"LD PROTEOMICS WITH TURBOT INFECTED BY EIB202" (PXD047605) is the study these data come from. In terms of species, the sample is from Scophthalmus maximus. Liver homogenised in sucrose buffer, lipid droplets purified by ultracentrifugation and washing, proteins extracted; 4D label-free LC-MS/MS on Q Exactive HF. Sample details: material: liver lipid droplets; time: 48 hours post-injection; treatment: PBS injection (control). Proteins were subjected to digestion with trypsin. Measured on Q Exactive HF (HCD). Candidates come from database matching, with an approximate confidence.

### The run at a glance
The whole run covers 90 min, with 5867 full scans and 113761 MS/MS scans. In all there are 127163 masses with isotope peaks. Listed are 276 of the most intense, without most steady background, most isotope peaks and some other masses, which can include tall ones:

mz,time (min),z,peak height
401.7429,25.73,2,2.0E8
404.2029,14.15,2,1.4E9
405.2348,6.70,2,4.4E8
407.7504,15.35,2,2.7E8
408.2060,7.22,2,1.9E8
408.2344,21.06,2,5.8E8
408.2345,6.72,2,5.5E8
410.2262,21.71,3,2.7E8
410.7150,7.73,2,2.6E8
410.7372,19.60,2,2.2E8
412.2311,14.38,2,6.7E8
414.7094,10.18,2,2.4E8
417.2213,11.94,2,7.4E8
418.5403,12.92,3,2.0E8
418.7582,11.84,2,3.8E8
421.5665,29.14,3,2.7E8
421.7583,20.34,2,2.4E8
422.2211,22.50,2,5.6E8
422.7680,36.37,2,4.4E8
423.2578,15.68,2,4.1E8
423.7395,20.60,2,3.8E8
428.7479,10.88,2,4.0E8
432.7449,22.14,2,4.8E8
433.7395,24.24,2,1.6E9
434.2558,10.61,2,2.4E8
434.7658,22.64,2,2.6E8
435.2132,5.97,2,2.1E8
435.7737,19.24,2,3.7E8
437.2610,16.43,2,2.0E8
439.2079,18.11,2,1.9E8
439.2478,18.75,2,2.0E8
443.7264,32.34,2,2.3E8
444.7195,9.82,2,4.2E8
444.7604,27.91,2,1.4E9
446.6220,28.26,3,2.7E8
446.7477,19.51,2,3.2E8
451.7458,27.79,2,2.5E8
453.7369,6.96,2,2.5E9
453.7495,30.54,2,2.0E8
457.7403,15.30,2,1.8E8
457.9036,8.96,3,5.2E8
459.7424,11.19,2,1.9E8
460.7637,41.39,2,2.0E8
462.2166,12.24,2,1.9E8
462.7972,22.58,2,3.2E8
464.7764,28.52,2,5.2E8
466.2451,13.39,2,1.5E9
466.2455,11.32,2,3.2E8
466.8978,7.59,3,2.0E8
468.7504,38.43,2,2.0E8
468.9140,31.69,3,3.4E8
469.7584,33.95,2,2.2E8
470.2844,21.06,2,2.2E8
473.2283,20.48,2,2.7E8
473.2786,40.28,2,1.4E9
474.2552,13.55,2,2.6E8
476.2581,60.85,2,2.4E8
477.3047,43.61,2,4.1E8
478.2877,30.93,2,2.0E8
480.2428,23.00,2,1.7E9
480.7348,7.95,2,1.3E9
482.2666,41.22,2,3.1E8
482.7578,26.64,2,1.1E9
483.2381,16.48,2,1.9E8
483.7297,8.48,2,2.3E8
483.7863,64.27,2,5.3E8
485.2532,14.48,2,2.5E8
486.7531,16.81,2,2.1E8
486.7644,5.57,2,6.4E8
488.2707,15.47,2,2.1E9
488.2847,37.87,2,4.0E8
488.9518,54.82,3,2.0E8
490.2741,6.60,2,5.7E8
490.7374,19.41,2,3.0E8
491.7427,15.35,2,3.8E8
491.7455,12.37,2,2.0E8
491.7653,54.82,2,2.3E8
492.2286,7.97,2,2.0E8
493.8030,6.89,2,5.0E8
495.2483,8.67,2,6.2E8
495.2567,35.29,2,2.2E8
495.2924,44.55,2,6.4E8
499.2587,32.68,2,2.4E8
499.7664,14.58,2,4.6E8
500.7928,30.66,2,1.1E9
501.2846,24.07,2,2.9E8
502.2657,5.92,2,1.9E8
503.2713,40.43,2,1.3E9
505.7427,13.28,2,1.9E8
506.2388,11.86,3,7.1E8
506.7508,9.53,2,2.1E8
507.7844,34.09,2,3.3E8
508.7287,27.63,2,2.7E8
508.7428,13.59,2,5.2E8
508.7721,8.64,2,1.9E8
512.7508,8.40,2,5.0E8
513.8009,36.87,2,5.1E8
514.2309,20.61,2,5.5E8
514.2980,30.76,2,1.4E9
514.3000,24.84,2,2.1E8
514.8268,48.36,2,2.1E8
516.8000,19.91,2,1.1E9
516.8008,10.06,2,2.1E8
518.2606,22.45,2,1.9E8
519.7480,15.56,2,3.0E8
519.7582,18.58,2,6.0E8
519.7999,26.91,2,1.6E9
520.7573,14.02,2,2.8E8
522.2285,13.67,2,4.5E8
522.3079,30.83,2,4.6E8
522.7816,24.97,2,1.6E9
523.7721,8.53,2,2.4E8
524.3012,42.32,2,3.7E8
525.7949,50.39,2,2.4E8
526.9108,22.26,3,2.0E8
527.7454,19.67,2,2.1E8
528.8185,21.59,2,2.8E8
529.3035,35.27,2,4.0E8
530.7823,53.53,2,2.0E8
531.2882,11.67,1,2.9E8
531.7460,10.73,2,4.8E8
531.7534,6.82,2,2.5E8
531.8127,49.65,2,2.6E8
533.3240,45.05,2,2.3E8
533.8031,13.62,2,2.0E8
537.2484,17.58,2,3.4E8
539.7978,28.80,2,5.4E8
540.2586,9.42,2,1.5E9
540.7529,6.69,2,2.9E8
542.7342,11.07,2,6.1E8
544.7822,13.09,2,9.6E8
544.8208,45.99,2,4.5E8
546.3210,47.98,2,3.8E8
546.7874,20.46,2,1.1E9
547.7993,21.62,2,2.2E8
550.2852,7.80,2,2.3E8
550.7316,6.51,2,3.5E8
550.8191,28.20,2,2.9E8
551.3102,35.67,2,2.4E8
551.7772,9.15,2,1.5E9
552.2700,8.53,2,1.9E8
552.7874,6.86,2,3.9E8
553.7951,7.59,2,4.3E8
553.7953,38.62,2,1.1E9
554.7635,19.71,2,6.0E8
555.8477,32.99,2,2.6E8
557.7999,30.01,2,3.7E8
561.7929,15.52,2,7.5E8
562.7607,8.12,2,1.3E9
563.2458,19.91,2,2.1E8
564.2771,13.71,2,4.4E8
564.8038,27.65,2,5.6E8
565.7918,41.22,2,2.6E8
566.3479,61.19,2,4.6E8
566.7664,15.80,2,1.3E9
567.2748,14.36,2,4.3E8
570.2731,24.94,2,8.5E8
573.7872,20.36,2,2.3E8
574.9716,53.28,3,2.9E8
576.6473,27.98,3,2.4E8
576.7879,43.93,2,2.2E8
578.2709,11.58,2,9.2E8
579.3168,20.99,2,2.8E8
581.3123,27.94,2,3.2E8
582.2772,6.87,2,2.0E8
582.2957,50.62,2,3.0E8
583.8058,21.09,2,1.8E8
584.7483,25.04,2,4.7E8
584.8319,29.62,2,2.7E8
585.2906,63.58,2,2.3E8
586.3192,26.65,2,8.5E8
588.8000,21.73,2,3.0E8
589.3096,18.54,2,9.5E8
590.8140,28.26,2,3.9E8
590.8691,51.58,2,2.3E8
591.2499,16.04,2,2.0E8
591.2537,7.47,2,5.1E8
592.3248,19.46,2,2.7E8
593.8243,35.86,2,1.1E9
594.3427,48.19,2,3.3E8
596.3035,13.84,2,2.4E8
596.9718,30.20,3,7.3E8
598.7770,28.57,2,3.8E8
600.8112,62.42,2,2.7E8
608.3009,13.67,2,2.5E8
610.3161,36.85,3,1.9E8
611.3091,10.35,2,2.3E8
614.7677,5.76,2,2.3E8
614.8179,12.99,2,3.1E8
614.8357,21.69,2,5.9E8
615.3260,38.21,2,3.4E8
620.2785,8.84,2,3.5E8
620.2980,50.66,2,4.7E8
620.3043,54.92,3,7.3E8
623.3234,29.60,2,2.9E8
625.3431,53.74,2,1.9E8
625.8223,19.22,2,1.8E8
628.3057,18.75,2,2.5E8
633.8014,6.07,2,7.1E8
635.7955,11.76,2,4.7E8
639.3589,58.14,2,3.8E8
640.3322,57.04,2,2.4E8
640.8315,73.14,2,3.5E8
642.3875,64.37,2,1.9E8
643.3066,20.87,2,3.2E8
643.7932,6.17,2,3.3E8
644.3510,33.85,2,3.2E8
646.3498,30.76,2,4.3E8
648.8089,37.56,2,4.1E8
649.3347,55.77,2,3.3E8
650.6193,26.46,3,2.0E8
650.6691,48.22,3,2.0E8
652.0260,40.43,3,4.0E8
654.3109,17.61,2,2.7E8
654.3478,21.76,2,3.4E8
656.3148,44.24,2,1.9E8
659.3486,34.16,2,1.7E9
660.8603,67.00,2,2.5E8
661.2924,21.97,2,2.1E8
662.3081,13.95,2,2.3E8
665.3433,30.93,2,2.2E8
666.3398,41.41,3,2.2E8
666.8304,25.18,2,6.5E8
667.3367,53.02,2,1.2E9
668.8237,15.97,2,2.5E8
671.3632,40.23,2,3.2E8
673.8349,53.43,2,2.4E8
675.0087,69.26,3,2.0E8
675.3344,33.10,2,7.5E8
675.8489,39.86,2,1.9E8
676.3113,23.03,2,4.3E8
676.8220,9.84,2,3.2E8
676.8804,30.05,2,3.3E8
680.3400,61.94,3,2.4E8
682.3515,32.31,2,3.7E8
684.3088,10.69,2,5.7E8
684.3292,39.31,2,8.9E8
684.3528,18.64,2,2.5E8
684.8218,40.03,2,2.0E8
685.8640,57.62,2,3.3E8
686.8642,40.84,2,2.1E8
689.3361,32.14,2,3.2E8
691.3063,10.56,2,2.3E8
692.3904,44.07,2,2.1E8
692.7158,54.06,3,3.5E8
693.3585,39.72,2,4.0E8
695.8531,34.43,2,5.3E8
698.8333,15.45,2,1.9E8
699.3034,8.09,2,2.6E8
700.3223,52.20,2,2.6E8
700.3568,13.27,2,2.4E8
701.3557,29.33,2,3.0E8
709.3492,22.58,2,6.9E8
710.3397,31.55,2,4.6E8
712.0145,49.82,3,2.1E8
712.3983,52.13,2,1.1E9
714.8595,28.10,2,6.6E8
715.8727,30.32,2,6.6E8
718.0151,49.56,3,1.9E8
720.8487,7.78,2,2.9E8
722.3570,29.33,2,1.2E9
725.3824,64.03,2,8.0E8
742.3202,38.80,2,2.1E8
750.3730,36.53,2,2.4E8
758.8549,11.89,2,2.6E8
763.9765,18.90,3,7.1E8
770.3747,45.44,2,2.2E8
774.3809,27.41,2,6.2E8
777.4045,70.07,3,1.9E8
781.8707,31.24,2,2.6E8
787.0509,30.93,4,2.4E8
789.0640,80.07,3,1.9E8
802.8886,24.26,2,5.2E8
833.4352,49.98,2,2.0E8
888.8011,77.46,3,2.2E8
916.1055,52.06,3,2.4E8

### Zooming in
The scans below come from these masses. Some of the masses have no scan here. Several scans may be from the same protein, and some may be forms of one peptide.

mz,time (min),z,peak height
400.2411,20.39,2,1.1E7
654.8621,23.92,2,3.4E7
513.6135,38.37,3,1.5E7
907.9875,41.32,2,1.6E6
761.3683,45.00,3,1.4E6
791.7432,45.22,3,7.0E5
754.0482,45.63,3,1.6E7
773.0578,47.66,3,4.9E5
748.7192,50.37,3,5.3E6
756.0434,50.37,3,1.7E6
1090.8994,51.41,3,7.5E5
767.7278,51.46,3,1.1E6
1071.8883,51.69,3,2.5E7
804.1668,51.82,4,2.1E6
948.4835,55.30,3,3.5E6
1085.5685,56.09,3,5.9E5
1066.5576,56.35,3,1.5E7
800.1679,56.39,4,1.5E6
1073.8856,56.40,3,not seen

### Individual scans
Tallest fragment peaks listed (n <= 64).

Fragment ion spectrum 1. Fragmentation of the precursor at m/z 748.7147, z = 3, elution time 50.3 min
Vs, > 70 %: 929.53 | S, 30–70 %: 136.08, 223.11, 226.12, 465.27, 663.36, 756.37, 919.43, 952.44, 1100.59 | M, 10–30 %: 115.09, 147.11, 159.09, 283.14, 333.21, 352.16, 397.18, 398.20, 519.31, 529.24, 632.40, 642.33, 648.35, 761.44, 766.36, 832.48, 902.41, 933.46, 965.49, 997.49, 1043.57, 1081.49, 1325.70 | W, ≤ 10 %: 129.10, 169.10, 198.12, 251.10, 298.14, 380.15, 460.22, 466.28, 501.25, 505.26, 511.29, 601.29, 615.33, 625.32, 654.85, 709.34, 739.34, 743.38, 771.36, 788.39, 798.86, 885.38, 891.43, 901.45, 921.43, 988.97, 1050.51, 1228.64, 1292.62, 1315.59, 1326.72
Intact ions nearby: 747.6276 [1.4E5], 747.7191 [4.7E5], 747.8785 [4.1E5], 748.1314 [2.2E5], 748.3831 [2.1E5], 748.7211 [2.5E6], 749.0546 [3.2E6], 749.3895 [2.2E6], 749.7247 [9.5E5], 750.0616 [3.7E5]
Ion assignments:
ion	m/z
y1+	147.11
y3+	333.21
y5+	519.31
y6+	632.40
y7+	761.44
y8+	832.48
y9+	929.53
y9++	465.27
y10+	1043.57
y11+	1100.59
y13+	1325.70
y13++	663.36
b5+	529.24
b6+	642.33
b7+	756.37
b8+	919.43
y1-H2O+	129.10
y13-NH3++	654.85
b7-NH3+	739.34
b8-NH3+	902.41
a5+	501.25
a8+	891.43
internal-PA	169.10
internal-PQ-CO	198.12
internal-PQ	226.12
internal-PQG	283.14
internal-PAE	298.14
internal-PQGN	397.18
internal-PSNV	398.20
internal-PSNVI	511.29
imm(Y)	136.08
Peptide call: MPSNVINYPQGNPAELSVSVK [firm, 98%]

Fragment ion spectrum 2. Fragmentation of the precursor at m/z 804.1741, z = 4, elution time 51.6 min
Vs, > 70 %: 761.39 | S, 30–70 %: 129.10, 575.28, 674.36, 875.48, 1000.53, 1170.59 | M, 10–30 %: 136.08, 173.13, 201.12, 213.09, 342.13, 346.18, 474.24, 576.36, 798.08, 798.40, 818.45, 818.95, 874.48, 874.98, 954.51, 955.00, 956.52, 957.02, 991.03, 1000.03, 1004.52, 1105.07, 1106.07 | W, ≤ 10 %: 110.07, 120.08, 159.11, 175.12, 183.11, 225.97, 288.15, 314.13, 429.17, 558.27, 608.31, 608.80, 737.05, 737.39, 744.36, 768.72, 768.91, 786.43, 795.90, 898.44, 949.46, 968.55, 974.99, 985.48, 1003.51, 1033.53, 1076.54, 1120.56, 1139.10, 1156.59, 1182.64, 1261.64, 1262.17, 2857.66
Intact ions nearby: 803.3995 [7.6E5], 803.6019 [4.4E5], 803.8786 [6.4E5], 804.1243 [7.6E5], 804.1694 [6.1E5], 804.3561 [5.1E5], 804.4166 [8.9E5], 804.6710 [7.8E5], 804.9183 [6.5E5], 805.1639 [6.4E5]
Ion assignments:
ion	m/z
y1+	175.12
y3+	346.18
y4+	474.24
y5++	288.15
y6+	674.36
y7+	761.39
y8+	874.48
y9+	1003.51
y11++	608.31
b14++	768.91
b15++	818.45
b16++	874.98
b17++	956.52
b18++	1000.03
b20++	1106.07
b21++	1170.59
y5-NH3+	558.27
y7-NH3+	744.36
b18-H2O++	991.03
b23-H2O++	1261.64
internal-SI-CO	173.13
internal-SI-H2O	183.11
internal-SI	201.12
internal-PD	213.09
internal-PDE	342.13
imm(H)	110.07
imm(Y)	136.08
b15++ isotope	818.95
b16++ isotope	875.48
b17++ isotope	957.02
b18++ isotope	1000.53
Peptide call: LEKPSISLTSPHVM(ox)VIYSPDEISVTQGNR [good, 90%]

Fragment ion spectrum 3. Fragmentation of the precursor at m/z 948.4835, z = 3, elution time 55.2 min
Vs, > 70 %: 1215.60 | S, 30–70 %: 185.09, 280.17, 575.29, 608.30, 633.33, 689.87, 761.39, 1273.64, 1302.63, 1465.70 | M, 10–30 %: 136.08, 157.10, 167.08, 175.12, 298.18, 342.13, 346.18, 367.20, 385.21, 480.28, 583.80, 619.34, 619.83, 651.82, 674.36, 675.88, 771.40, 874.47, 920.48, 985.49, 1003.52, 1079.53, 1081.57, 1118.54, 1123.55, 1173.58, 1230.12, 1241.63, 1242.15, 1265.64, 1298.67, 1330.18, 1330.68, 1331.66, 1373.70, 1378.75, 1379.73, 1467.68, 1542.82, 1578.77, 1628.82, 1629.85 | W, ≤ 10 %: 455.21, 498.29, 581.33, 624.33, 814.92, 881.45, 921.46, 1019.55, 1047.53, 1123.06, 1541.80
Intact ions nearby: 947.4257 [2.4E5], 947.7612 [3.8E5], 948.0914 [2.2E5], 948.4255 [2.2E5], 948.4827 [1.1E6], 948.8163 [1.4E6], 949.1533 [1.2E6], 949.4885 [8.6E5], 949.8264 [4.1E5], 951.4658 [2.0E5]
Against scan 2, the neutral mass is about 370.24 Da lighter. Shared peaks include scan 2's y1+, y3+, y6+, y7+, y8+, y9+ and y11++. Shifted by that mass, divided by the ion's charge: that scan's b14++ to 583.80 (b11++ here), b15++ to 633.33 (b12++ here), b16++ to 689.87 (b13++ here), b17++ to 771.40 (b14++ here), b18++ to 814.92 (b15++ here).
Ion assignments:
ion	m/z
y1+	175.12
y3+	346.18
y5+	575.29
y6+	674.36
y7+	761.39
y8+	874.47
y9+	1003.52
y10+	1118.54
y11+	1215.60
y11++	608.30
y12+	1302.63
y12++	651.82
y13+	1465.70
y14+	1578.77
y19++	1079.53
y20++	1123.06
y21++	1173.58
y22++	1230.12
y23++	1273.64
y24++	1330.18
y25++	1373.70
b2+	185.09
b3+	298.18
b4+	385.21
b5+	498.29
b9+	920.48
b10+	1019.55
b11++	583.80
b12++	633.33
b13+	1378.75
b13++	689.87
b14+	1541.80
b14++	771.40
b15+	1628.82
b15++	814.92
b18++	985.49
y19-CH4SO++	1047.53
y23-CH4SO++	1241.63
b2-H2O+	167.08
b3-H2O+	280.17
b4-H2O+	367.20
b5-H2O+	480.28
b6-H2O+	581.33
b12-H2O++	624.33
a2+	157.10
internal-PDE	342.13
internal-PDEI	455.21
imm(Y)	136.08
y20++ isotope	1123.55
y24++ isotope	1330.68
Peptide call: PSISLTSPHVM(ox)VIYSPDEISVTQGNR [firm, 99%]

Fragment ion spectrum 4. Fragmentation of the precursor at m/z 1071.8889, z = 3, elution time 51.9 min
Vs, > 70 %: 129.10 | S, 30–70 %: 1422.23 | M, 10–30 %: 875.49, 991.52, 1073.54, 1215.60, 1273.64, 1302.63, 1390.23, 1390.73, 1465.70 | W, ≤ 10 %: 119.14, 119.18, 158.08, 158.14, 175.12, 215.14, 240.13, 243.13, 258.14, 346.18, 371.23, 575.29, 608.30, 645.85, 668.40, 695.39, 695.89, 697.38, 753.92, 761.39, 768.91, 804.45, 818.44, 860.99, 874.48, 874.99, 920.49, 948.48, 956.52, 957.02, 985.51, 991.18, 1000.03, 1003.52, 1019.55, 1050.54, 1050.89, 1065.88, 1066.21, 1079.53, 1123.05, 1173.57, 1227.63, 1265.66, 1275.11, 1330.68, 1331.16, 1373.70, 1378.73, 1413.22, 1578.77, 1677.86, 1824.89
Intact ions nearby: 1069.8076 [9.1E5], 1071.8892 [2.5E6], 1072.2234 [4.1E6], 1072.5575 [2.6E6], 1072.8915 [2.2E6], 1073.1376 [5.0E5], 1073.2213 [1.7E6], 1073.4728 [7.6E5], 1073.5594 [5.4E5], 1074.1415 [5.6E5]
Same neutral mass as scan 2, at another charge and at about the same time. Shared peaks include scan 2's b17++, b18++, y1+, y3+, y7+, y8+, y9+ and y11++.
Ion assignments:
ion	m/z
y1+	175.12
y3+	346.18
y5+	575.29
y7+	761.39
y8+	874.48
y9+	1003.52
y11+	1215.60
y11++	608.30
y12+	1302.63
y13+	1465.70
y14+	1578.77
y15+	1677.86
y16+	1824.89
y19++	1079.53
y20++	1123.05
y21++	1173.57
y23++	1273.64
y25++	1373.70
y26++	1422.23
y26+++	948.48
y27+++	991.18
b2+	243.13
b3+	371.23
b6+	668.40
b12++	645.85
b13++	695.39
b14++	768.91
b15++	818.44
b16++	874.99
b17++	956.52
b18++	1000.03
y9-H2O+	985.51
y26-H2O++	1413.22
b18-NH3++	991.52
a2+	215.14
precursor-H2O+++	1065.88
precursor-NH3+++	1066.21
internal-EK-H2O	240.13
internal-EK	258.14
b13++ isotope	695.89
b16++ isotope	875.49
b17++ isotope	957.02
Peptide call: LEKPSISLTSPHVM(ox)VIYSPDEISVTQGNR [firm, 99%]

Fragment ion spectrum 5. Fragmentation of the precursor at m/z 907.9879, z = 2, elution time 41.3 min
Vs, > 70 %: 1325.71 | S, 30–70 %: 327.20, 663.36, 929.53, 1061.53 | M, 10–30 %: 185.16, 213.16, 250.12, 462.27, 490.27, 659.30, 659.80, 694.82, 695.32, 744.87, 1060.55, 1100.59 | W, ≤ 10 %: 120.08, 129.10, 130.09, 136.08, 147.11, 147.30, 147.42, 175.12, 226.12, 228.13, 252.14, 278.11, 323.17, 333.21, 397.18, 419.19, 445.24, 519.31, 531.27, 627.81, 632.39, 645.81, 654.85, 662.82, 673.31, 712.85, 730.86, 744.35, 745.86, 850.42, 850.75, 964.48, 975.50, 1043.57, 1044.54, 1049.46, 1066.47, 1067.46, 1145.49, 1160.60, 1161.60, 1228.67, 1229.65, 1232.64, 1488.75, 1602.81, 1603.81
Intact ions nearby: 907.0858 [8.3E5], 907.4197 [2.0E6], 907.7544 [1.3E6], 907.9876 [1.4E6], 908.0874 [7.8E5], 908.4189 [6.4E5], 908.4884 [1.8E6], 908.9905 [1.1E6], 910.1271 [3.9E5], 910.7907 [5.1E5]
Compared with scan 1, the neutral mass is about 429.16 Da lighter. Shared peaks include that scan's y3+, y5+, y6+, y9+, y10+, y11+, y13+ and y13++. Moved by the same mass: scan 1's b7+ to 327.20 (b3+ here), b8+ to 490.27 (b4+ here).
Ion assignments:
ion	m/z
y1+	147.11
y3+	333.21
y5+	519.31
y6+	632.39
y9+	929.53
y10+	1043.57
y11+	1100.59
y13+	1325.71
y13++	663.36
y14+	1488.75
y15+	1602.81
b2+	213.16
b3+	327.20
b4+	490.27
y1-H2O+	129.10
y1-NH3+	130.09
y13-NH3++	654.85
a2+	185.16
a4+	462.27
internal-PQ	226.12
internal-IN	228.13
internal-NY-CO	250.12
internal-NY	278.11
internal-PQGN	397.18
imm(Y)	136.08
y15+ isotope	1603.81
Peptide call: VINYPQGNPAELSVSVK [firm, 99%]

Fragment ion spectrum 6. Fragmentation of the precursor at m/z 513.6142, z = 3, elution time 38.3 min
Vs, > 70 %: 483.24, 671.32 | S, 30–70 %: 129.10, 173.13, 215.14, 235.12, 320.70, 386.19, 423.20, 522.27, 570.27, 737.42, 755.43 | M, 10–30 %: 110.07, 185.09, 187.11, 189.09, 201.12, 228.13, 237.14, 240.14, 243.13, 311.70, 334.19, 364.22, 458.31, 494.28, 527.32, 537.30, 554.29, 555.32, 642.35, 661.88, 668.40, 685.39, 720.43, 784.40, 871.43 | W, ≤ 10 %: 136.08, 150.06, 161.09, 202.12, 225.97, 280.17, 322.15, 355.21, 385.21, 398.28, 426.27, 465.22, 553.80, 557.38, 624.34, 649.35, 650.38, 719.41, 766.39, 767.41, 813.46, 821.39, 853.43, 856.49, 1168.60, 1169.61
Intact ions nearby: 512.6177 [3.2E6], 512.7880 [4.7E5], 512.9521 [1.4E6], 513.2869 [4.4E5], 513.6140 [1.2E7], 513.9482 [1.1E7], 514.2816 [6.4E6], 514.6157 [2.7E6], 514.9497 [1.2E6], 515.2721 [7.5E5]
Relative to scan 4, this peptide measures about 1674.82 Da lighter. Recurring here: scan 4's b2+ and b6+. Moved by the same mass: scan 4's y16+ to 150.06 (y1+ here).
Ion assignments:
ion	m/z
y1+	150.06
y3+	386.19
y4+	483.24
y5+	570.27
y6+	671.32
y7+	784.40
y8+	871.43
y11+	1168.60
b2+	243.13
b5+	555.32
b6+	668.40
b7+	755.43
y7-H2O+	766.39
y8-H2O+	853.43
b5-H2O+	537.30
b6-H2O+	650.38
b7-H2O+	737.42
a2+	215.14
a5+	527.32
internal-TS-CO	161.09
internal-SI-CO	173.13
internal-PS	185.09
internal-TS	189.09
internal-SI	201.12
internal-PH	235.12
internal-HV	237.14
internal-SPH	322.15
internal-PHV	334.19
internal-PSIS	385.21
internal-TSPH	423.20
internal-KPSI	426.27
imm(H)	110.07
y11+ isotope	1169.61
Peptide call: LEKPSISLTSPHVM [firm, 99%]

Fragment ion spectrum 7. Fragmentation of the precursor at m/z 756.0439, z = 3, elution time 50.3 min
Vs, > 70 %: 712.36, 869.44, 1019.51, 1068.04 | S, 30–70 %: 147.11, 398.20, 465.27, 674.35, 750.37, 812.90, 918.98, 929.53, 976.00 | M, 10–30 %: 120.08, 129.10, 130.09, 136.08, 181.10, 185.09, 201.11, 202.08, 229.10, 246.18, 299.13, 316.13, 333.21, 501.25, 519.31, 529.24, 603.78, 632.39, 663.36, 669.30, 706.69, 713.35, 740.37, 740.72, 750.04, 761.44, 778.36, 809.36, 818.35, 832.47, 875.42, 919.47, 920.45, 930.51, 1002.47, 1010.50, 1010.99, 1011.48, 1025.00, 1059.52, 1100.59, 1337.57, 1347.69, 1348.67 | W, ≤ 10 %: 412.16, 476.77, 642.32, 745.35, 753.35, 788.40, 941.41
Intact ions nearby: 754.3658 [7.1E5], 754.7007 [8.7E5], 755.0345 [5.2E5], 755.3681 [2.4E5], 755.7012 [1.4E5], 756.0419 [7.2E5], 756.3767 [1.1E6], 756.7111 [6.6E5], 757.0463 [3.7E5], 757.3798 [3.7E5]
Ion assignments: none made
Peptide call: no reliable match

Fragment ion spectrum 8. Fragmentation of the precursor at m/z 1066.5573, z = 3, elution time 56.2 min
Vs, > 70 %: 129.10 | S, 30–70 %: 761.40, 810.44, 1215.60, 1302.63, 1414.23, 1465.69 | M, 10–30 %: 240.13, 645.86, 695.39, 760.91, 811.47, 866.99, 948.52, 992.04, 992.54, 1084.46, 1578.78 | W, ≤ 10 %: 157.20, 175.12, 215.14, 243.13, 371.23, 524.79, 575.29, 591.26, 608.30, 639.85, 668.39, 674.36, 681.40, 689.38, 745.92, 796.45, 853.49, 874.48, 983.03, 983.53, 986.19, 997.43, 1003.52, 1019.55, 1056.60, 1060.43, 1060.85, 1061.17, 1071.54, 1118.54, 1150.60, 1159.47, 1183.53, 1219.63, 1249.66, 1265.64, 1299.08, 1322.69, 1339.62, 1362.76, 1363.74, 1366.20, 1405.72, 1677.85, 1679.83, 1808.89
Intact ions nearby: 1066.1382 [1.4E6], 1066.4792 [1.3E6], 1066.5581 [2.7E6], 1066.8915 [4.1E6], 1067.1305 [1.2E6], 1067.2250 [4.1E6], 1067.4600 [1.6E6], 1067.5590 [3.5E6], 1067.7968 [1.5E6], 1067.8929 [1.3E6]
Relative to scan 4, the neutral mass is about 15.99 Da lighter. Shared peaks include that scan's y8+, y9+, y11+, y11++, y12+, y13+, y14+ and y15+. Moved by the same mass, divided by the ion's charge: scan 4's b14++ to 760.91, b15++ to 810.44, b16++ to 866.99, b17++ to 948.52, b18++ to 992.04.
Ion assignments:
ion	m/z
y1+	175.12
y5+	575.29
y6+	674.36
y8+	874.48
y9+	1003.52
y10+	1118.54
y11+	1215.60
y11++	608.30
y12+	1302.63
y13+	1465.69
y14+	1578.78
y15+	1677.85
y16+	1808.89
y19++	1071.54
y23++	1265.64
y26++	1414.23
b2+	243.13
b3+	371.23
b6+	668.39
b10+	1056.60
b12++	645.86
b13++	695.39
b14++	760.91
b15++	810.44
b16++	866.99
b17++	948.52
b18++	992.04
y26-NH3++	1405.72
b18-H2O++	983.03
b18-NH3++	983.53
a2+	215.14
b18++ isotope	992.54
Peptide call: LEKPSISLTSPHVMVIYSPDEISVTQGNR [firm, 99%]

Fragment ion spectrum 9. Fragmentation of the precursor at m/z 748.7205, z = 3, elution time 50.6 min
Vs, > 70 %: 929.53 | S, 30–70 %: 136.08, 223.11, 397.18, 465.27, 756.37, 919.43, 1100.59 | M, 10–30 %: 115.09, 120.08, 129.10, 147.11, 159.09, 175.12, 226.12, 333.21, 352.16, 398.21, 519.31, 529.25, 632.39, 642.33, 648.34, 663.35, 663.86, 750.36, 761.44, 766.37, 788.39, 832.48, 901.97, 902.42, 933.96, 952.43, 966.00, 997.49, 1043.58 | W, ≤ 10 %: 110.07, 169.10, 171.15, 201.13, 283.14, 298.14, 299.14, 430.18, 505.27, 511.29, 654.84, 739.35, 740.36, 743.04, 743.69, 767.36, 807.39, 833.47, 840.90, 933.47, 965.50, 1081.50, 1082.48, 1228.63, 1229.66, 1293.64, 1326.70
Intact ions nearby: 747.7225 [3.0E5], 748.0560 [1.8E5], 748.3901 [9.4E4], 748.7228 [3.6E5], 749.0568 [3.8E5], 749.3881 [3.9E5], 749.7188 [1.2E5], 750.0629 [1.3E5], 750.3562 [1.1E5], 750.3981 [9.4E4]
The same precursor as scan 1 and at about the same time. Recurring here: scan 1's y6+, y7+, y8+, y9+, y9++, y10+, y11+ and y13++.
Ion assignments:
ion	m/z
y1+	147.11
y3+	333.21
y5+	519.31
y6+	632.39
y7+	761.44
y8+	832.48
y9+	929.53
y9++	465.27
y10+	1043.58
y11+	1100.59
y13++	663.35
b4+	430.18
b5+	529.25
b6+	642.33
b7+	756.37
b8+	919.43
y1-H2O+	129.10
y13-NH3++	654.84
b7-NH3+	739.35
b8-NH3+	902.42
precursor-NH3+++	743.04
internal-PA	169.10
internal-LS	201.13
internal-PQ	226.12
internal-PQG	283.14
internal-PAE	298.14
internal-PQGN	397.18
internal-PSNV	398.21
internal-PSNVI	511.29
imm(Y)	136.08
Peptide call: MPSNVINYPQGNPAELSVSVK [good, 90%]

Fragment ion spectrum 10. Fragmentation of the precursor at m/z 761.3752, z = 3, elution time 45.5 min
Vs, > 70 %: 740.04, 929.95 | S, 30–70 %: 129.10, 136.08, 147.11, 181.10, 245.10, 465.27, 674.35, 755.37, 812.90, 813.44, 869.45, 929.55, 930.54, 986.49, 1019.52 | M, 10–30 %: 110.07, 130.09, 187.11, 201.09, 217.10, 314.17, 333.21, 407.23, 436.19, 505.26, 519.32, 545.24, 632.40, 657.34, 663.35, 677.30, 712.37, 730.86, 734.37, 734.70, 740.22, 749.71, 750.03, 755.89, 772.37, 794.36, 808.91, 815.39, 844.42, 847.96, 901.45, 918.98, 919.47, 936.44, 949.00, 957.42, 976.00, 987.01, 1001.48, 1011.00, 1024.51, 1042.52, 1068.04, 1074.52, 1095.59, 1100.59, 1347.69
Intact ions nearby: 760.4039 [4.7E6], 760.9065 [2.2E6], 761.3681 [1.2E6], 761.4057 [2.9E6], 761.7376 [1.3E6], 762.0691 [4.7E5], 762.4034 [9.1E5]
Ion assignments: none made
Peptide call: unassigned

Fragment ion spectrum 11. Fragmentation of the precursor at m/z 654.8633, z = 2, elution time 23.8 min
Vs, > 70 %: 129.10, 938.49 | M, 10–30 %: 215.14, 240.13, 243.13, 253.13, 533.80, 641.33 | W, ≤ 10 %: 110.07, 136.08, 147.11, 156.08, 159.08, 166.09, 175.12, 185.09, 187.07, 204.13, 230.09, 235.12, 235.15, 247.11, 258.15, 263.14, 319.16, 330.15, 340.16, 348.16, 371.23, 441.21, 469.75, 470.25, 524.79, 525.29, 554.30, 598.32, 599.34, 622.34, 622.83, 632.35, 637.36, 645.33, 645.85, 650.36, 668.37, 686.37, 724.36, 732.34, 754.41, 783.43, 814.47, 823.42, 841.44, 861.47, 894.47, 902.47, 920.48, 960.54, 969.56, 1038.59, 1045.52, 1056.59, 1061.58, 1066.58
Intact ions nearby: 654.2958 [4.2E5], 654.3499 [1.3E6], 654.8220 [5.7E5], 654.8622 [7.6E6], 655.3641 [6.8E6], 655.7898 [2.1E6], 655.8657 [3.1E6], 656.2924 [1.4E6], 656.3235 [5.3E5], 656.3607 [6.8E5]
Against scan 6, this peptide measures about 230.11 Da lighter. The peaks in common include scan 6's b2+. Shifted by that mass: scan 6's y3+ to 156.08 (y1+ here), y4+ to 253.13 (y2+ here), y5+ to 340.16 (y3+ here), y6+ to 441.21 (y4+ here), y7+ to 554.30 (y5+ here).
Ion assignments:
ion	m/z
y1+	156.08
y2+	253.13
y3+	340.16
y4+	441.21
y5+	554.30
y6+	641.33
y7+	754.41
y8+	841.44
y9+	938.49
y9++	469.75
y10++	533.80
y11++	598.32
b2+	243.13
b3+	371.23
b9+	969.56
b10+	1056.59
y2-H2O+	235.12
y9-H2O+	920.48
y10-H2O++	524.79
y10-NH3++	525.29
b10-H2O+	1038.59
a2+	215.14
internal-PS	185.09
internal-EK-H2O	240.13
internal-EK	258.15
internal-PSISLT	599.34
imm(H)	110.07
Peptide call: LEKPSISLTSPH [firm, 99%]

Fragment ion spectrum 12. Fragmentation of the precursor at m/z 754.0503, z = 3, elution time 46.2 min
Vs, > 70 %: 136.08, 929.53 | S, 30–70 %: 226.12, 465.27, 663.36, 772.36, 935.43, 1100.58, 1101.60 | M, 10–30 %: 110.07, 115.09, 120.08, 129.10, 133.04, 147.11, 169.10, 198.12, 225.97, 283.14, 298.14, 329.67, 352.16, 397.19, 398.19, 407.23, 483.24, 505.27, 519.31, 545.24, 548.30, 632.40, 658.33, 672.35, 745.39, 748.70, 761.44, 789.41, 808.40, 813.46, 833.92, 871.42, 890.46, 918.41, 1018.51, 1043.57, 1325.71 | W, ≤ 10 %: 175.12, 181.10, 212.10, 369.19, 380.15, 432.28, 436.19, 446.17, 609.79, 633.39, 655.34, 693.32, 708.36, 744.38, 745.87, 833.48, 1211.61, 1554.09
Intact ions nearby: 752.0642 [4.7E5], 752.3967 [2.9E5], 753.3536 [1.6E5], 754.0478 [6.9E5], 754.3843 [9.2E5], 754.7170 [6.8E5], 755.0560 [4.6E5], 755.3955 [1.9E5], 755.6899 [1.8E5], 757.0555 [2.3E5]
Against scan 9, this peptide measures about 15.99 Da heavier. The peaks in common include scan 9's y1+, y5+, y6+, y7+, y9+, y9++, y10+ and y13++. Moved by the same mass: that scan's b4+ to 446.17, b5+ to 545.24, b6+ to 658.33, b7+ to 772.36, b8+ to 935.43.
Ion assignments:
ion	m/z
y1+	147.11
y4+	432.28
y5+	519.31
y6+	632.40
y7+	761.44
y9+	929.53
y9++	465.27
y10+	1043.57
y13+	1325.71
y13++	663.36
b4+	446.17
b5+	545.24
b6+	658.33
b7+	772.36
b8+	935.43
y1-H2O+	129.10
b2-CH4SO+	181.10
internal-PA	169.10
internal-PQ-CO	198.12
internal-NP	212.10
internal-PQ	226.12
internal-PQG	283.14
internal-PAE	298.14
internal-PQGN	397.19
imm(Y)	136.08
Peptide call: M(ox)PSNVINYPQGNPAELSVSVK [firm, 99%]

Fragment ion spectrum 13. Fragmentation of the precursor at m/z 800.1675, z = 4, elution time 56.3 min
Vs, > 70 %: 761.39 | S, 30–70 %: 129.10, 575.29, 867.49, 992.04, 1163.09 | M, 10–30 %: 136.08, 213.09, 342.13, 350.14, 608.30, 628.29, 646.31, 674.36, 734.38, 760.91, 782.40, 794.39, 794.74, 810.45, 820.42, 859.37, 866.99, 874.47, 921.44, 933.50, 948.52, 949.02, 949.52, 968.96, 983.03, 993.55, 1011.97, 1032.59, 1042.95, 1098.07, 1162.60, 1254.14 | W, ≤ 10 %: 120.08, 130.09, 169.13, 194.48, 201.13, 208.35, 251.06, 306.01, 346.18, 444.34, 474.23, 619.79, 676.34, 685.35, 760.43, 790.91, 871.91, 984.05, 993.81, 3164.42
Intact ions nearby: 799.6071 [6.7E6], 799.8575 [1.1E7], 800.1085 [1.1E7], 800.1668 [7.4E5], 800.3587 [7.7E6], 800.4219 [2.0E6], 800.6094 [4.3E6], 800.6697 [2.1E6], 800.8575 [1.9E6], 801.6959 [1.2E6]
The same neutral mass as scan 8, at another charge and at about the same time. The peaks in common include scan 8's b15++, b16++, b17++, b18++, y5+, y6+, y8+ and y11++.
Ion assignments:
ion	m/z
y3+	346.18
y4+	474.23
y5+	575.29
y6+	674.36
y7+	761.39
y8+	874.47
y11++	608.30
b14++	760.91
b15++	810.45
b16++	866.99
b17++	948.52
b18++	992.04
b20++	1098.07
b21++	1162.60
b18-H2O++	983.03
b23-NH3++	1254.14
internal-SI	201.13
internal-PD	213.09
internal-PDE	342.13
imm(Y)	136.08
b16++ isotope	867.49
b17++ isotope	949.02
b17++ 2nd isotope	949.52
Peptide call: LEKPSISLTSPHVMVIYSPDEISVTQGNR [good, 90%]

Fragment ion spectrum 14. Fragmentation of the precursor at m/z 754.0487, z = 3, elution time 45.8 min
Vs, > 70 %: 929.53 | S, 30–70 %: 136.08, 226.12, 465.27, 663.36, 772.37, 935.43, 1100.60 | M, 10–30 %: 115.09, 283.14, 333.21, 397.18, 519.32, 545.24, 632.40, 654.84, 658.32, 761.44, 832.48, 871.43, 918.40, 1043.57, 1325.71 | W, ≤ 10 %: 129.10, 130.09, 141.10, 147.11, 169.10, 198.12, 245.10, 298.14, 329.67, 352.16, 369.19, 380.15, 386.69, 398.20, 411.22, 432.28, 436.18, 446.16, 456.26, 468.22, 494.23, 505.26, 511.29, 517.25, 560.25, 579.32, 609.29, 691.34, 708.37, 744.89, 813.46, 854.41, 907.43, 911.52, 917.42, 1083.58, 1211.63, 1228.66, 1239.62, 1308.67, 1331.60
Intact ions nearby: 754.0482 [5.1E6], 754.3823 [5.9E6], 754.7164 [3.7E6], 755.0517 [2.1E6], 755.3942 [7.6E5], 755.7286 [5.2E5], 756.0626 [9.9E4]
Same precursor as scan 12 and at about the same time. The peaks in common include that scan's y5+, y6+, y7+, y9+, y9++, y10+, y13+ and y13++.
Ion assignments:
ion	m/z
y1+	147.11
y3+	333.21
y4+	432.28
y5+	519.32
y6+	632.40
y7+	761.44
y8+	832.48
y9+	929.53
y9++	465.27
y10+	1043.57
y11+	1100.60
y12+	1228.66
y13+	1325.71
y13++	663.36
y14++	744.89
b2+	245.10
b5+	545.24
b6+	658.32
b7+	772.37
b8+	935.43
b12+	1331.60
y1-H2O+	129.10
y1-NH3+	130.09
y9-H2O+	911.52
y9-H2O++	456.26
y12-NH3+	1211.63
y13-NH3+	1308.67
y13-NH3++	654.84
b7-CH4SO+	708.37
b8-CH4SO+	871.43
b8-H2O+	917.42
b8-NH3+	918.40
a5+	517.25
a8+	907.43
internal-PA-CO	141.10
internal-PA	169.10
internal-PQ-CO	198.12
internal-PQ	226.12
internal-PQG	283.14
internal-PAE	298.14
internal-PQGN	397.18
internal-PAEL	411.22
internal-PQGNP	494.23
internal-PSNVI	511.29
imm(Y)	136.08
Peptide call: M(ox)PSNVINYPQGNPAELSVSVK [firm, 98%]

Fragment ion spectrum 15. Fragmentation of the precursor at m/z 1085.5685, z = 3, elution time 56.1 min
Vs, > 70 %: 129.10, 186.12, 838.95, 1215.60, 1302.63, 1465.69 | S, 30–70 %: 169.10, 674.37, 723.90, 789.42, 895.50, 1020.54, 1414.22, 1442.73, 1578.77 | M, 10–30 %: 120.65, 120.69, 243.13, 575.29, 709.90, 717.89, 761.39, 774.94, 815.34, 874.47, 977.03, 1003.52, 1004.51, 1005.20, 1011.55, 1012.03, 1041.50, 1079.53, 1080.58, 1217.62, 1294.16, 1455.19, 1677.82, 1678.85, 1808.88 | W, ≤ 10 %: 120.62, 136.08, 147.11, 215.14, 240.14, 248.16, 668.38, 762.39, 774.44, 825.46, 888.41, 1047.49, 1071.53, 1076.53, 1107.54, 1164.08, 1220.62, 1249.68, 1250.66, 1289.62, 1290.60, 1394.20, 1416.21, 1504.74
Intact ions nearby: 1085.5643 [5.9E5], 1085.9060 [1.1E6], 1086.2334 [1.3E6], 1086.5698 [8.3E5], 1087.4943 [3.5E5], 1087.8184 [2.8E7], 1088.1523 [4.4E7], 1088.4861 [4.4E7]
Ion assignments: none made
Peptide call: unassigned

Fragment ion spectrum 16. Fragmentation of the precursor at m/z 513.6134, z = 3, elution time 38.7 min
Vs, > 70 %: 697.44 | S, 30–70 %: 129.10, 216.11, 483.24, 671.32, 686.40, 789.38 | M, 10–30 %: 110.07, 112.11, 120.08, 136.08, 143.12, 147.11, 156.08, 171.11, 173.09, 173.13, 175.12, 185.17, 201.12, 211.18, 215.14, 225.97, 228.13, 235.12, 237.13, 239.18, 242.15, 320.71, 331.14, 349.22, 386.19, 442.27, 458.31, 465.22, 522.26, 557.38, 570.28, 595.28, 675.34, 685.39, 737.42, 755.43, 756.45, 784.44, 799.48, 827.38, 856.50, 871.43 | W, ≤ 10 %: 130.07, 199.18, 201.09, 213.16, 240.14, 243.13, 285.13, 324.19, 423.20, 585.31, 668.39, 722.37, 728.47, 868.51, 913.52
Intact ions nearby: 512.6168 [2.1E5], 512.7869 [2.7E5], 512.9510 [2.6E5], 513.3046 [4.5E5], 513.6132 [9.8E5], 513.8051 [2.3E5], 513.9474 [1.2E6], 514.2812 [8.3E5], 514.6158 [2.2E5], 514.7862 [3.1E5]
Same precursor as scan 6 and at about the same time. Shared peaks include that scan's b2+, b6+, b7+, y3+, y4+, y5+, y6+ and y8+.
Ion assignments:
ion	m/z
y3+	386.19
y4+	483.24
y5+	570.28
y6+	671.32
y8+	871.43
b2+	243.13
b6+	668.39
b7+	755.43
b8+	868.51
b7-H2O+	737.42
a2+	215.14
internal-TSPH	423.20
imm(H)	110.07
Peptide call: LEKPSISLTSPHVM [firm, 99%]

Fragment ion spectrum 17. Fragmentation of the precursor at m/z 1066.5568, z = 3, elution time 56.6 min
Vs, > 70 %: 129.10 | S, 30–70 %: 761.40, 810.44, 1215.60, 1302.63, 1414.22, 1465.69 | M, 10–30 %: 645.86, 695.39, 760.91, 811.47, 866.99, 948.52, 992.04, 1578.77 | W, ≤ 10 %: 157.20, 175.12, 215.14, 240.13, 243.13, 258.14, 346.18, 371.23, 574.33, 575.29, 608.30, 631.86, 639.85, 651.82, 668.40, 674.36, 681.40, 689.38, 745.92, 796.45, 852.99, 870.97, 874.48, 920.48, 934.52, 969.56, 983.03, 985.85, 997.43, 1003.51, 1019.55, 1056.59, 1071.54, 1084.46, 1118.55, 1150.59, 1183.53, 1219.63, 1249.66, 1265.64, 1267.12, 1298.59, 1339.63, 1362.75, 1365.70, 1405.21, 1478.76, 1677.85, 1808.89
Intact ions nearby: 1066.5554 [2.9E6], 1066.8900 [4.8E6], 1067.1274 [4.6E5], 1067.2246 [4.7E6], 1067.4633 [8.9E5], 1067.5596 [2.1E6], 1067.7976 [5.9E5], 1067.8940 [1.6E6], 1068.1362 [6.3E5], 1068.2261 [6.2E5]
The same precursor as scan 8 and at about the same time. The peaks in common include scan 8's y12+, y13+, y14+, y15+, y16+, y19++, y23++ and y26++.
Ion assignments:
ion	m/z
y1+	175.12
y3+	346.18
y5+	575.29
y6+	674.36
y8+	874.48
y9+	1003.51
y10+	1118.55
y11+	1215.60
y11++	608.30
y12+	1302.63
y12++	651.82
y13+	1465.69
y14+	1578.77
y15+	1677.85
y16+	1808.89
y19++	1071.54
y23++	1265.64
y25++	1365.70
y26++	1414.22
y27+++	985.85
b2+	243.13
b3+	371.23
b6+	668.40
b9+	969.56
b10+	1056.59
b12++	645.86
b13++	695.39
b14++	760.91
b15++	810.44
b16++	866.99
b17++	948.52
b18++	992.04
y26-H2O++	1405.21
b18-H2O++	983.03
a2+	215.14
internal-EK-H2O	240.13
internal-EK	258.14
Peptide call: LEKPSISLTSPHVMVIYSPDEISVTQGNR [firm, 99%]

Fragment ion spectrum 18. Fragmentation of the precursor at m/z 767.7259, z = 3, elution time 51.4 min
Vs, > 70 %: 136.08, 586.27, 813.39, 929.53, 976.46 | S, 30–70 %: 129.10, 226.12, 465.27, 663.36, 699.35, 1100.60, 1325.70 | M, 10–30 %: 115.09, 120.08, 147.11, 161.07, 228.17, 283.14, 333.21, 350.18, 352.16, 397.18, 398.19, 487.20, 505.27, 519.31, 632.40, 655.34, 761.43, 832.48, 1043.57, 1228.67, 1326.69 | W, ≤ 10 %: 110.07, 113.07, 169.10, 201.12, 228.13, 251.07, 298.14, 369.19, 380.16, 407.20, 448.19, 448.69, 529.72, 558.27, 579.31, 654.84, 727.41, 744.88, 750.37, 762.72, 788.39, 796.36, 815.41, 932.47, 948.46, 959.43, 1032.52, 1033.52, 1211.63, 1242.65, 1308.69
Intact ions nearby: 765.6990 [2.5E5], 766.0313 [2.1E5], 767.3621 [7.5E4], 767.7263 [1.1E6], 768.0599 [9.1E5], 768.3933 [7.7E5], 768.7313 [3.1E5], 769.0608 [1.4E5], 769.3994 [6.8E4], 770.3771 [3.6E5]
Relative to scan 9, the neutral mass is about 57.02 Da heavier. Recurring here: that scan's y6+, y7+, y8+, y9+, y9++, y10+, y11+ and y13++. Moved by the same mass: scan 9's b4+ to 487.20, b5+ to 586.27, b6+ to 699.35, b7+ to 813.39, b8+ to 976.46.
Ion assignments:
ion	m/z
y1+	147.11
y3+	333.21
y5+	519.31
y6+	632.40
y7+	761.43
y8+	832.48
y9+	929.53
y9++	465.27
y10+	1043.57
y11+	1100.60
y13+	1325.70
y13++	663.36
y14++	744.88
b4+	487.20
b5+	586.27
b6+	699.35
b7+	813.39
b8+	976.46
y1-H2O+	129.10
y2-H2O+	228.17
y12-NH3+	1211.63
y13-NH3+	1308.69
y13-NH3++	654.84
b7-NH3+	796.36
b8-NH3+	959.43
a1+	161.07
a5+	558.27
a8+	948.46
internal-PA	169.10
internal-LS	201.12
internal-PQ	226.12
internal-IN	228.13
internal-PQG	283.14
internal-PAE	298.14
internal-PQGN	397.18
imm(Y)	136.08
y13-NH3++ isotope	655.34
Peptide call: (cam)-MPSNVINYPQGNPAELSVSVK [fair, 65%] / something else [speculative, 35%]

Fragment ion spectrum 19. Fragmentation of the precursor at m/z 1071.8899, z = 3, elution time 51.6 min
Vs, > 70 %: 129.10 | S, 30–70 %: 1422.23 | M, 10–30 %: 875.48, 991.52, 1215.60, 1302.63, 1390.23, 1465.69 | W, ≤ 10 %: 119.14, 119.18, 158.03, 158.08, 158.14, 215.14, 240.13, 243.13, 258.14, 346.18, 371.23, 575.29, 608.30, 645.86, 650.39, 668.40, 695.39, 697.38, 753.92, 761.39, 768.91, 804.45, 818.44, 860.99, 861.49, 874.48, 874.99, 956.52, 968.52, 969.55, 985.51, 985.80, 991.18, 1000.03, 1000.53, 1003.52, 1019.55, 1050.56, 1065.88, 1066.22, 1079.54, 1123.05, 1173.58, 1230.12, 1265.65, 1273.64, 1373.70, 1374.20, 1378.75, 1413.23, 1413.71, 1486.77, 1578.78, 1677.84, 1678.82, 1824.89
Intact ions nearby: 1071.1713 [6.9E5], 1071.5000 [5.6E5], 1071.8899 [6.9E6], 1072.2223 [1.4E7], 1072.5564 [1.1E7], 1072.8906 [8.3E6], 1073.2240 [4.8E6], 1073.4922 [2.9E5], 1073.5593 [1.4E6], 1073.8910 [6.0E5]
Same precursor as scan 4 and at about the same time. The peaks in common include that scan's y16+, y19++, y20++, y21++, y23++, y25++, y26++ and y27+++.
Ion assignments:
ion	m/z
y3+	346.18
y5+	575.29
y7+	761.39
y8+	874.48
y9+	1003.52
y11+	1215.60
y11++	608.30
y12+	1302.63
y13+	1465.69
y14+	1578.78
y15+	1677.84
y16+	1824.89
y19++	1079.54
y20++	1123.05
y21++	1173.58
y22++	1230.12
y23++	1273.64
y25++	1373.70
y26++	1422.23
y27+++	991.18
b2+	243.13
b3+	371.23
b6+	668.40
b9+	969.55
b12++	645.86
b13++	695.39
b14++	768.91
b15++	818.44
b16++	874.99
b17++	956.52
b18++	1000.03
y9-H2O+	985.51
y26-H2O++	1413.23
y26-NH3++	1413.71
b6-H2O+	650.39
b18-NH3++	991.52
a2+	215.14
precursor-CH4SO+++	1050.56
precursor-H2O+++	1065.88
precursor-NH3+++	1066.22
internal-EK-H2O	240.13
internal-EK	258.14
b16++ isotope	875.48
b18++ isotope	1000.53
y25++ isotope	1374.20
Peptide call: LEKPSISLTSPHVM(ox)VIYSPDEISVTQGNR [firm, 99%]

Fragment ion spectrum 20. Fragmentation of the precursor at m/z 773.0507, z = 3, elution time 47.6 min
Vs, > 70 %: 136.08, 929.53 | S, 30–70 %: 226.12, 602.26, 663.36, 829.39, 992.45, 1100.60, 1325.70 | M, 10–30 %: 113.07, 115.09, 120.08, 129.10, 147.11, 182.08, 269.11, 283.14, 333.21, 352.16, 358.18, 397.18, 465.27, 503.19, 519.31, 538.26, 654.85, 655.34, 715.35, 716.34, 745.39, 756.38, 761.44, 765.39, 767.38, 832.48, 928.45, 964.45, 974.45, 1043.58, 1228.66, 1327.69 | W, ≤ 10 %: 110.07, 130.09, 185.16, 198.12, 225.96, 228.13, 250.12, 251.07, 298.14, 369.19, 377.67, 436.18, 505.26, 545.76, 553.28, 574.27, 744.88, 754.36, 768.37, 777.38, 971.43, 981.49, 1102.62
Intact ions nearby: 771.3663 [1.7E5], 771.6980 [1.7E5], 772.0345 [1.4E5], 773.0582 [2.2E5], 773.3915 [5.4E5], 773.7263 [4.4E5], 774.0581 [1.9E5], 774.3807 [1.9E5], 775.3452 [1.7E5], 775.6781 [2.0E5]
Ion assignments:
ion	m/z
y1+	147.11
y3+	333.21
y5+	519.31
y7+	761.44
y8+	832.48
y9+	929.53
y9++	465.27
y10+	1043.58
y11+	1100.60
y12+	1228.66
y13+	1325.70
y13++	663.36
y14++	744.88
b4+	503.19
b5+	602.26
b6+	715.35
b7+	829.39
b8+	992.45
y1-H2O+	129.10
y1-NH3+	130.09
y13-NH3++	654.85
b5-CH4SO+	538.26
b7-CH4SO+	765.39
b8-CH4SO+	928.45
b8-H2O+	974.45
a5+	574.27
a8+	964.45
precursor-NH3+++	767.38
internal-PQ-CO	198.12
internal-PQ	226.12
internal-IN	228.13
internal-PQG	283.14
internal-PAE	298.14
internal-PQGN	397.18
imm(Y)	136.08
Peptide call: (cam)-M(ox)PSNVINYPQGNPAELSVSVK [tentative, 50%] / (cam)-MP(ox)SNVINYPQGNPAELSVSVK [speculative, 5%] / something else [tentative, 45%]

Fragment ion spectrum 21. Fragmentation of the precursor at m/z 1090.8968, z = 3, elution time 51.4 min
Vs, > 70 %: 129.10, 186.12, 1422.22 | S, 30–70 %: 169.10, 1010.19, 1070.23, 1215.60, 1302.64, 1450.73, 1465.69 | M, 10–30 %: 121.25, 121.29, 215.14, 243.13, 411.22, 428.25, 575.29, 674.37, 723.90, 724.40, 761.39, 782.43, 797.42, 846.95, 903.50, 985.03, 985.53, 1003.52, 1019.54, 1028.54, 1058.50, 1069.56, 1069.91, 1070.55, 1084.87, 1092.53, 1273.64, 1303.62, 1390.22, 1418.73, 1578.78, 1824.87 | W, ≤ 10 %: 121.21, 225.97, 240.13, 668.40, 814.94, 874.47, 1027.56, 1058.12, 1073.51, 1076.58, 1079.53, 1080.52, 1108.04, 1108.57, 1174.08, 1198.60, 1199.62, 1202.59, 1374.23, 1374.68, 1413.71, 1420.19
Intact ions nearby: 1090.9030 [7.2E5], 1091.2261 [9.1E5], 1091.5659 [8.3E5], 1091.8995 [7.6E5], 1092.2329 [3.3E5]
Compared with scan 2, this peptide measures about 57.00 Da heavier. Shared peaks include that scan's y6+, y7+, y8+ and y9+. Moved by the same mass, divided by the ion's charge: that scan's b14++ to 797.42, b15++ to 846.95, b16++ to 903.50, b17++ to 985.03, b18++ to 1028.54.
Ion assignments:
ion	m/z
y5+	575.29
y6+	674.37
y7+	761.39
y8+	874.47
y9+	1003.52
y11+	1215.60
y12+	1302.64
y13+	1465.69
y14+	1578.78
y16+	1824.87
y19++	1079.53
y23++	1273.64
y26++	1422.22
y27+++	1010.19
b2+	243.13
b3+	428.25
b13++	723.90
b14++	797.42
b15++	846.95
b16++	903.50
b17++	985.03
b18++	1028.54
y26-NH3++	1413.71
b3-NH3+	411.22
b18-H2O++	1019.54
b25-H2O++	1390.22
a2+	215.14
precursor-CH4SO+++	1069.56
precursor-H2O+++	1084.87
b13++ isotope	724.40
b17++ isotope	985.53
Peptide call: LEK(cam)PSISLTSPHVM(ox)VIYSPDEISVTQGNR [tentative, 55%] / LEKPSISLTSPH(cam)VM(ox)VIYSPDEISVTQGNR [speculative, 5%] / (cam)-LEKPSISLTSPHVM(ox)VIYSPDEISVTQGNR [speculative, 5%] / something else [speculative, 35%]

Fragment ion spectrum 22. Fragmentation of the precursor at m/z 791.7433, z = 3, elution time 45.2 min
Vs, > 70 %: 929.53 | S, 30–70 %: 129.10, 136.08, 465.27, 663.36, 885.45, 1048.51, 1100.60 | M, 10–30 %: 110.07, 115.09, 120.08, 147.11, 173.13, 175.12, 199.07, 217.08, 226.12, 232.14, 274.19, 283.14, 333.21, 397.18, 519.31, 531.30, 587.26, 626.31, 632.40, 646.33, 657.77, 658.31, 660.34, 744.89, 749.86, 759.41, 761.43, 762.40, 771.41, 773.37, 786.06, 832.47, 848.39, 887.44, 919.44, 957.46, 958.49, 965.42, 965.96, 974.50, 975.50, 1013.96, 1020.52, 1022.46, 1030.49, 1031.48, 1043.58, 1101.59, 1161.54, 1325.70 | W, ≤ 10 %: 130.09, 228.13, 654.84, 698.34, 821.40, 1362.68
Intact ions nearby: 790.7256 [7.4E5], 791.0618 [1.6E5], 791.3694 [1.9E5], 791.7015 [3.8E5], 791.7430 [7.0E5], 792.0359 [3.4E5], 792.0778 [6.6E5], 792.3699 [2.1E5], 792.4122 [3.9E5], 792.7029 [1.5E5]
Against scan 9, this peptide measures about 129.07 Da heavier. The peaks in common include that scan's y6+, y7+, y8+, y9+, y9++, y10+, y11+ and y13++. Moved by the same mass: scan 9's b5+ to 658.31 (b6+ here), b6+ to 771.41 (b7+ here), b7+ to 885.45 (b8+ here), b8+ to 1048.51 (b9+ here).
Ion assignments:
ion	m/z
y1+	147.11
y3+	333.21
y5+	519.31
y6+	632.40
y7+	761.43
y8+	832.47
y9+	929.53
y9++	465.27
y10+	1043.58
y11+	1100.60
y13+	1325.70
y13++	663.36
y14++	744.89
b6+	658.31
b7+	771.41
b8+	885.45
b9+	1048.51
y1-H2O+	129.10
y1-NH3+	130.09
y13-NH3++	654.84
b9-H2O+	1030.49
b9-NH3+	1031.48
b17-NH3++	919.44
a9+	1020.52
precursor-NH3+++	786.06
internal-PQ	226.12
internal-IN	228.13
internal-PQG	283.14
internal-PQGN	397.18
internal-PSN(deam)VIN	626.31
imm(Y)	136.08
Peptide call: KMPSN(deam)VINYPQGNPAELSVSVK [good, 90%]

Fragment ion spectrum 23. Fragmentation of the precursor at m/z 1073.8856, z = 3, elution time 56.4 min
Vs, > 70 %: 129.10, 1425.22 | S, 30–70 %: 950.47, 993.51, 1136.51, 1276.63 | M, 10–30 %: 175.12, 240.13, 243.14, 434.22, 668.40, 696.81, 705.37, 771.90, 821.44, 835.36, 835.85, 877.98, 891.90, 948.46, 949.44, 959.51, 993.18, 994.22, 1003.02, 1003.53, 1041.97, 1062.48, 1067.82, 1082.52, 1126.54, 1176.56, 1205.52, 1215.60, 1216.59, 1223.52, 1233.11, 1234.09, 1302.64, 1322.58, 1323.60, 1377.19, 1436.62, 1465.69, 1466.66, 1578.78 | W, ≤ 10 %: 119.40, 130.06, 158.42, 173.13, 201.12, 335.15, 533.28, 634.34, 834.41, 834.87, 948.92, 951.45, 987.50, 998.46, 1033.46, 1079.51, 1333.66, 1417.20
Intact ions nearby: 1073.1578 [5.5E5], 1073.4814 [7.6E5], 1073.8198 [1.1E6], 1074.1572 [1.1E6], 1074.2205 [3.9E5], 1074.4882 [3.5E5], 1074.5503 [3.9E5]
Ion assignments: none made
Peptide call: no reliable match

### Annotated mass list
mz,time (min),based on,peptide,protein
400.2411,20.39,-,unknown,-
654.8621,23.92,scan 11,LEKPSISLTSPH,Soluble scavenger receptor cysteine-rich domain-containing protein SSC5D (A0A2U9CTD0)
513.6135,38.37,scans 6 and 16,LEKPSISLTSPHVM,Soluble scavenger receptor cysteine-rich domain-containing protein SSC5D (A0A2U9CTD0)
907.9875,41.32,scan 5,VINYPQGNPAELSVSVK,Soluble scavenger receptor cysteine-rich domain-containing protein SSC5D (A0A2U9CTD0)
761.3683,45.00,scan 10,unknown,-
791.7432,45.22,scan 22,KMPSN(deam)VINYPQGNPAELSVSVK,Soluble scavenger receptor cysteine-rich domain-containing protein SSC5D (A0A2U9CTD0)
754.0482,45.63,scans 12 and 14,M(ox)PSNVINYPQGNPAELSVSVK,Soluble scavenger receptor cysteine-rich domain-containing protein SSC5D (A0A2U9CTD0)
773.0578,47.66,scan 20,(cam)-M(ox)PSNVINYPQGNPAELSVSVK (only a guess),"Soluble scavenger receptor cysteine-rich domain-containing protein SSC5D (A0A2U9CTD0), if the peptide is right"
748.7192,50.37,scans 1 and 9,MPSNVINYPQGNPAELSVSVK,Soluble scavenger receptor cysteine-rich domain-containing protein SSC5D (A0A2U9CTD0)
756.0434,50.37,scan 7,unknown,-
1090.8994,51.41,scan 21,LEK(cam)PSISLTSPHVM(ox)VIYSPDEISVTQGNR (uncertain),"Soluble scavenger receptor cysteine-rich domain-containing protein SSC5D (A0A2U9CTD0), if the peptide is right"
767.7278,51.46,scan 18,(cam)-MPSNVINYPQGNPAELSVSVK (uncertain),"Soluble scavenger receptor cysteine-rich domain-containing protein SSC5D (A0A2U9CTD0), if the peptide is right"
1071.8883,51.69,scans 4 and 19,LEKPSISLTSPHVM(ox)VIYSPDEISVTQGNR,Soluble scavenger receptor cysteine-rich domain-containing protein SSC5D (A0A2U9CTD0)
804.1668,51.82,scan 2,LEKPSISLTSPHVM(ox)VIYSPDEISVTQGNR,Soluble scavenger receptor cysteine-rich domain-containing protein SSC5D (A0A2U9CTD0)
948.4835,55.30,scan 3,PSISLTSPHVM(ox)VIYSPDEISVTQGNR,Soluble scavenger receptor cysteine-rich domain-containing protein SSC5D (A0A2U9CTD0)
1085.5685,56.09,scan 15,unknown,-
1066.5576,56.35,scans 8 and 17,LEKPSISLTSPHVMVIYSPDEISVTQGNR,Soluble scavenger receptor cysteine-rich domain-containing protein SSC5D (A0A2U9CTD0)
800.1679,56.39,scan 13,LEKPSISLTSPHVMVIYSPDEISVTQGNR,Soluble scavenger receptor cysteine-rich domain-containing protein SSC5D (A0A2U9CTD0)
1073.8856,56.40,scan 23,unknown,-

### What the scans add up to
- Scans 1, 2, 3, 4, 5, 6, 8, 9, 11, 12, 13, 14, 16, 17, 19 and 22: 7 peptides of Soluble scavenger receptor cysteine-rich domain-containing protein SSC5D (SMAX5B_008157, A0A2U9CTD0). These scans cover residues 1251-1301 of its 1497 residues. Scans 18, 20 and 21 may belong here too.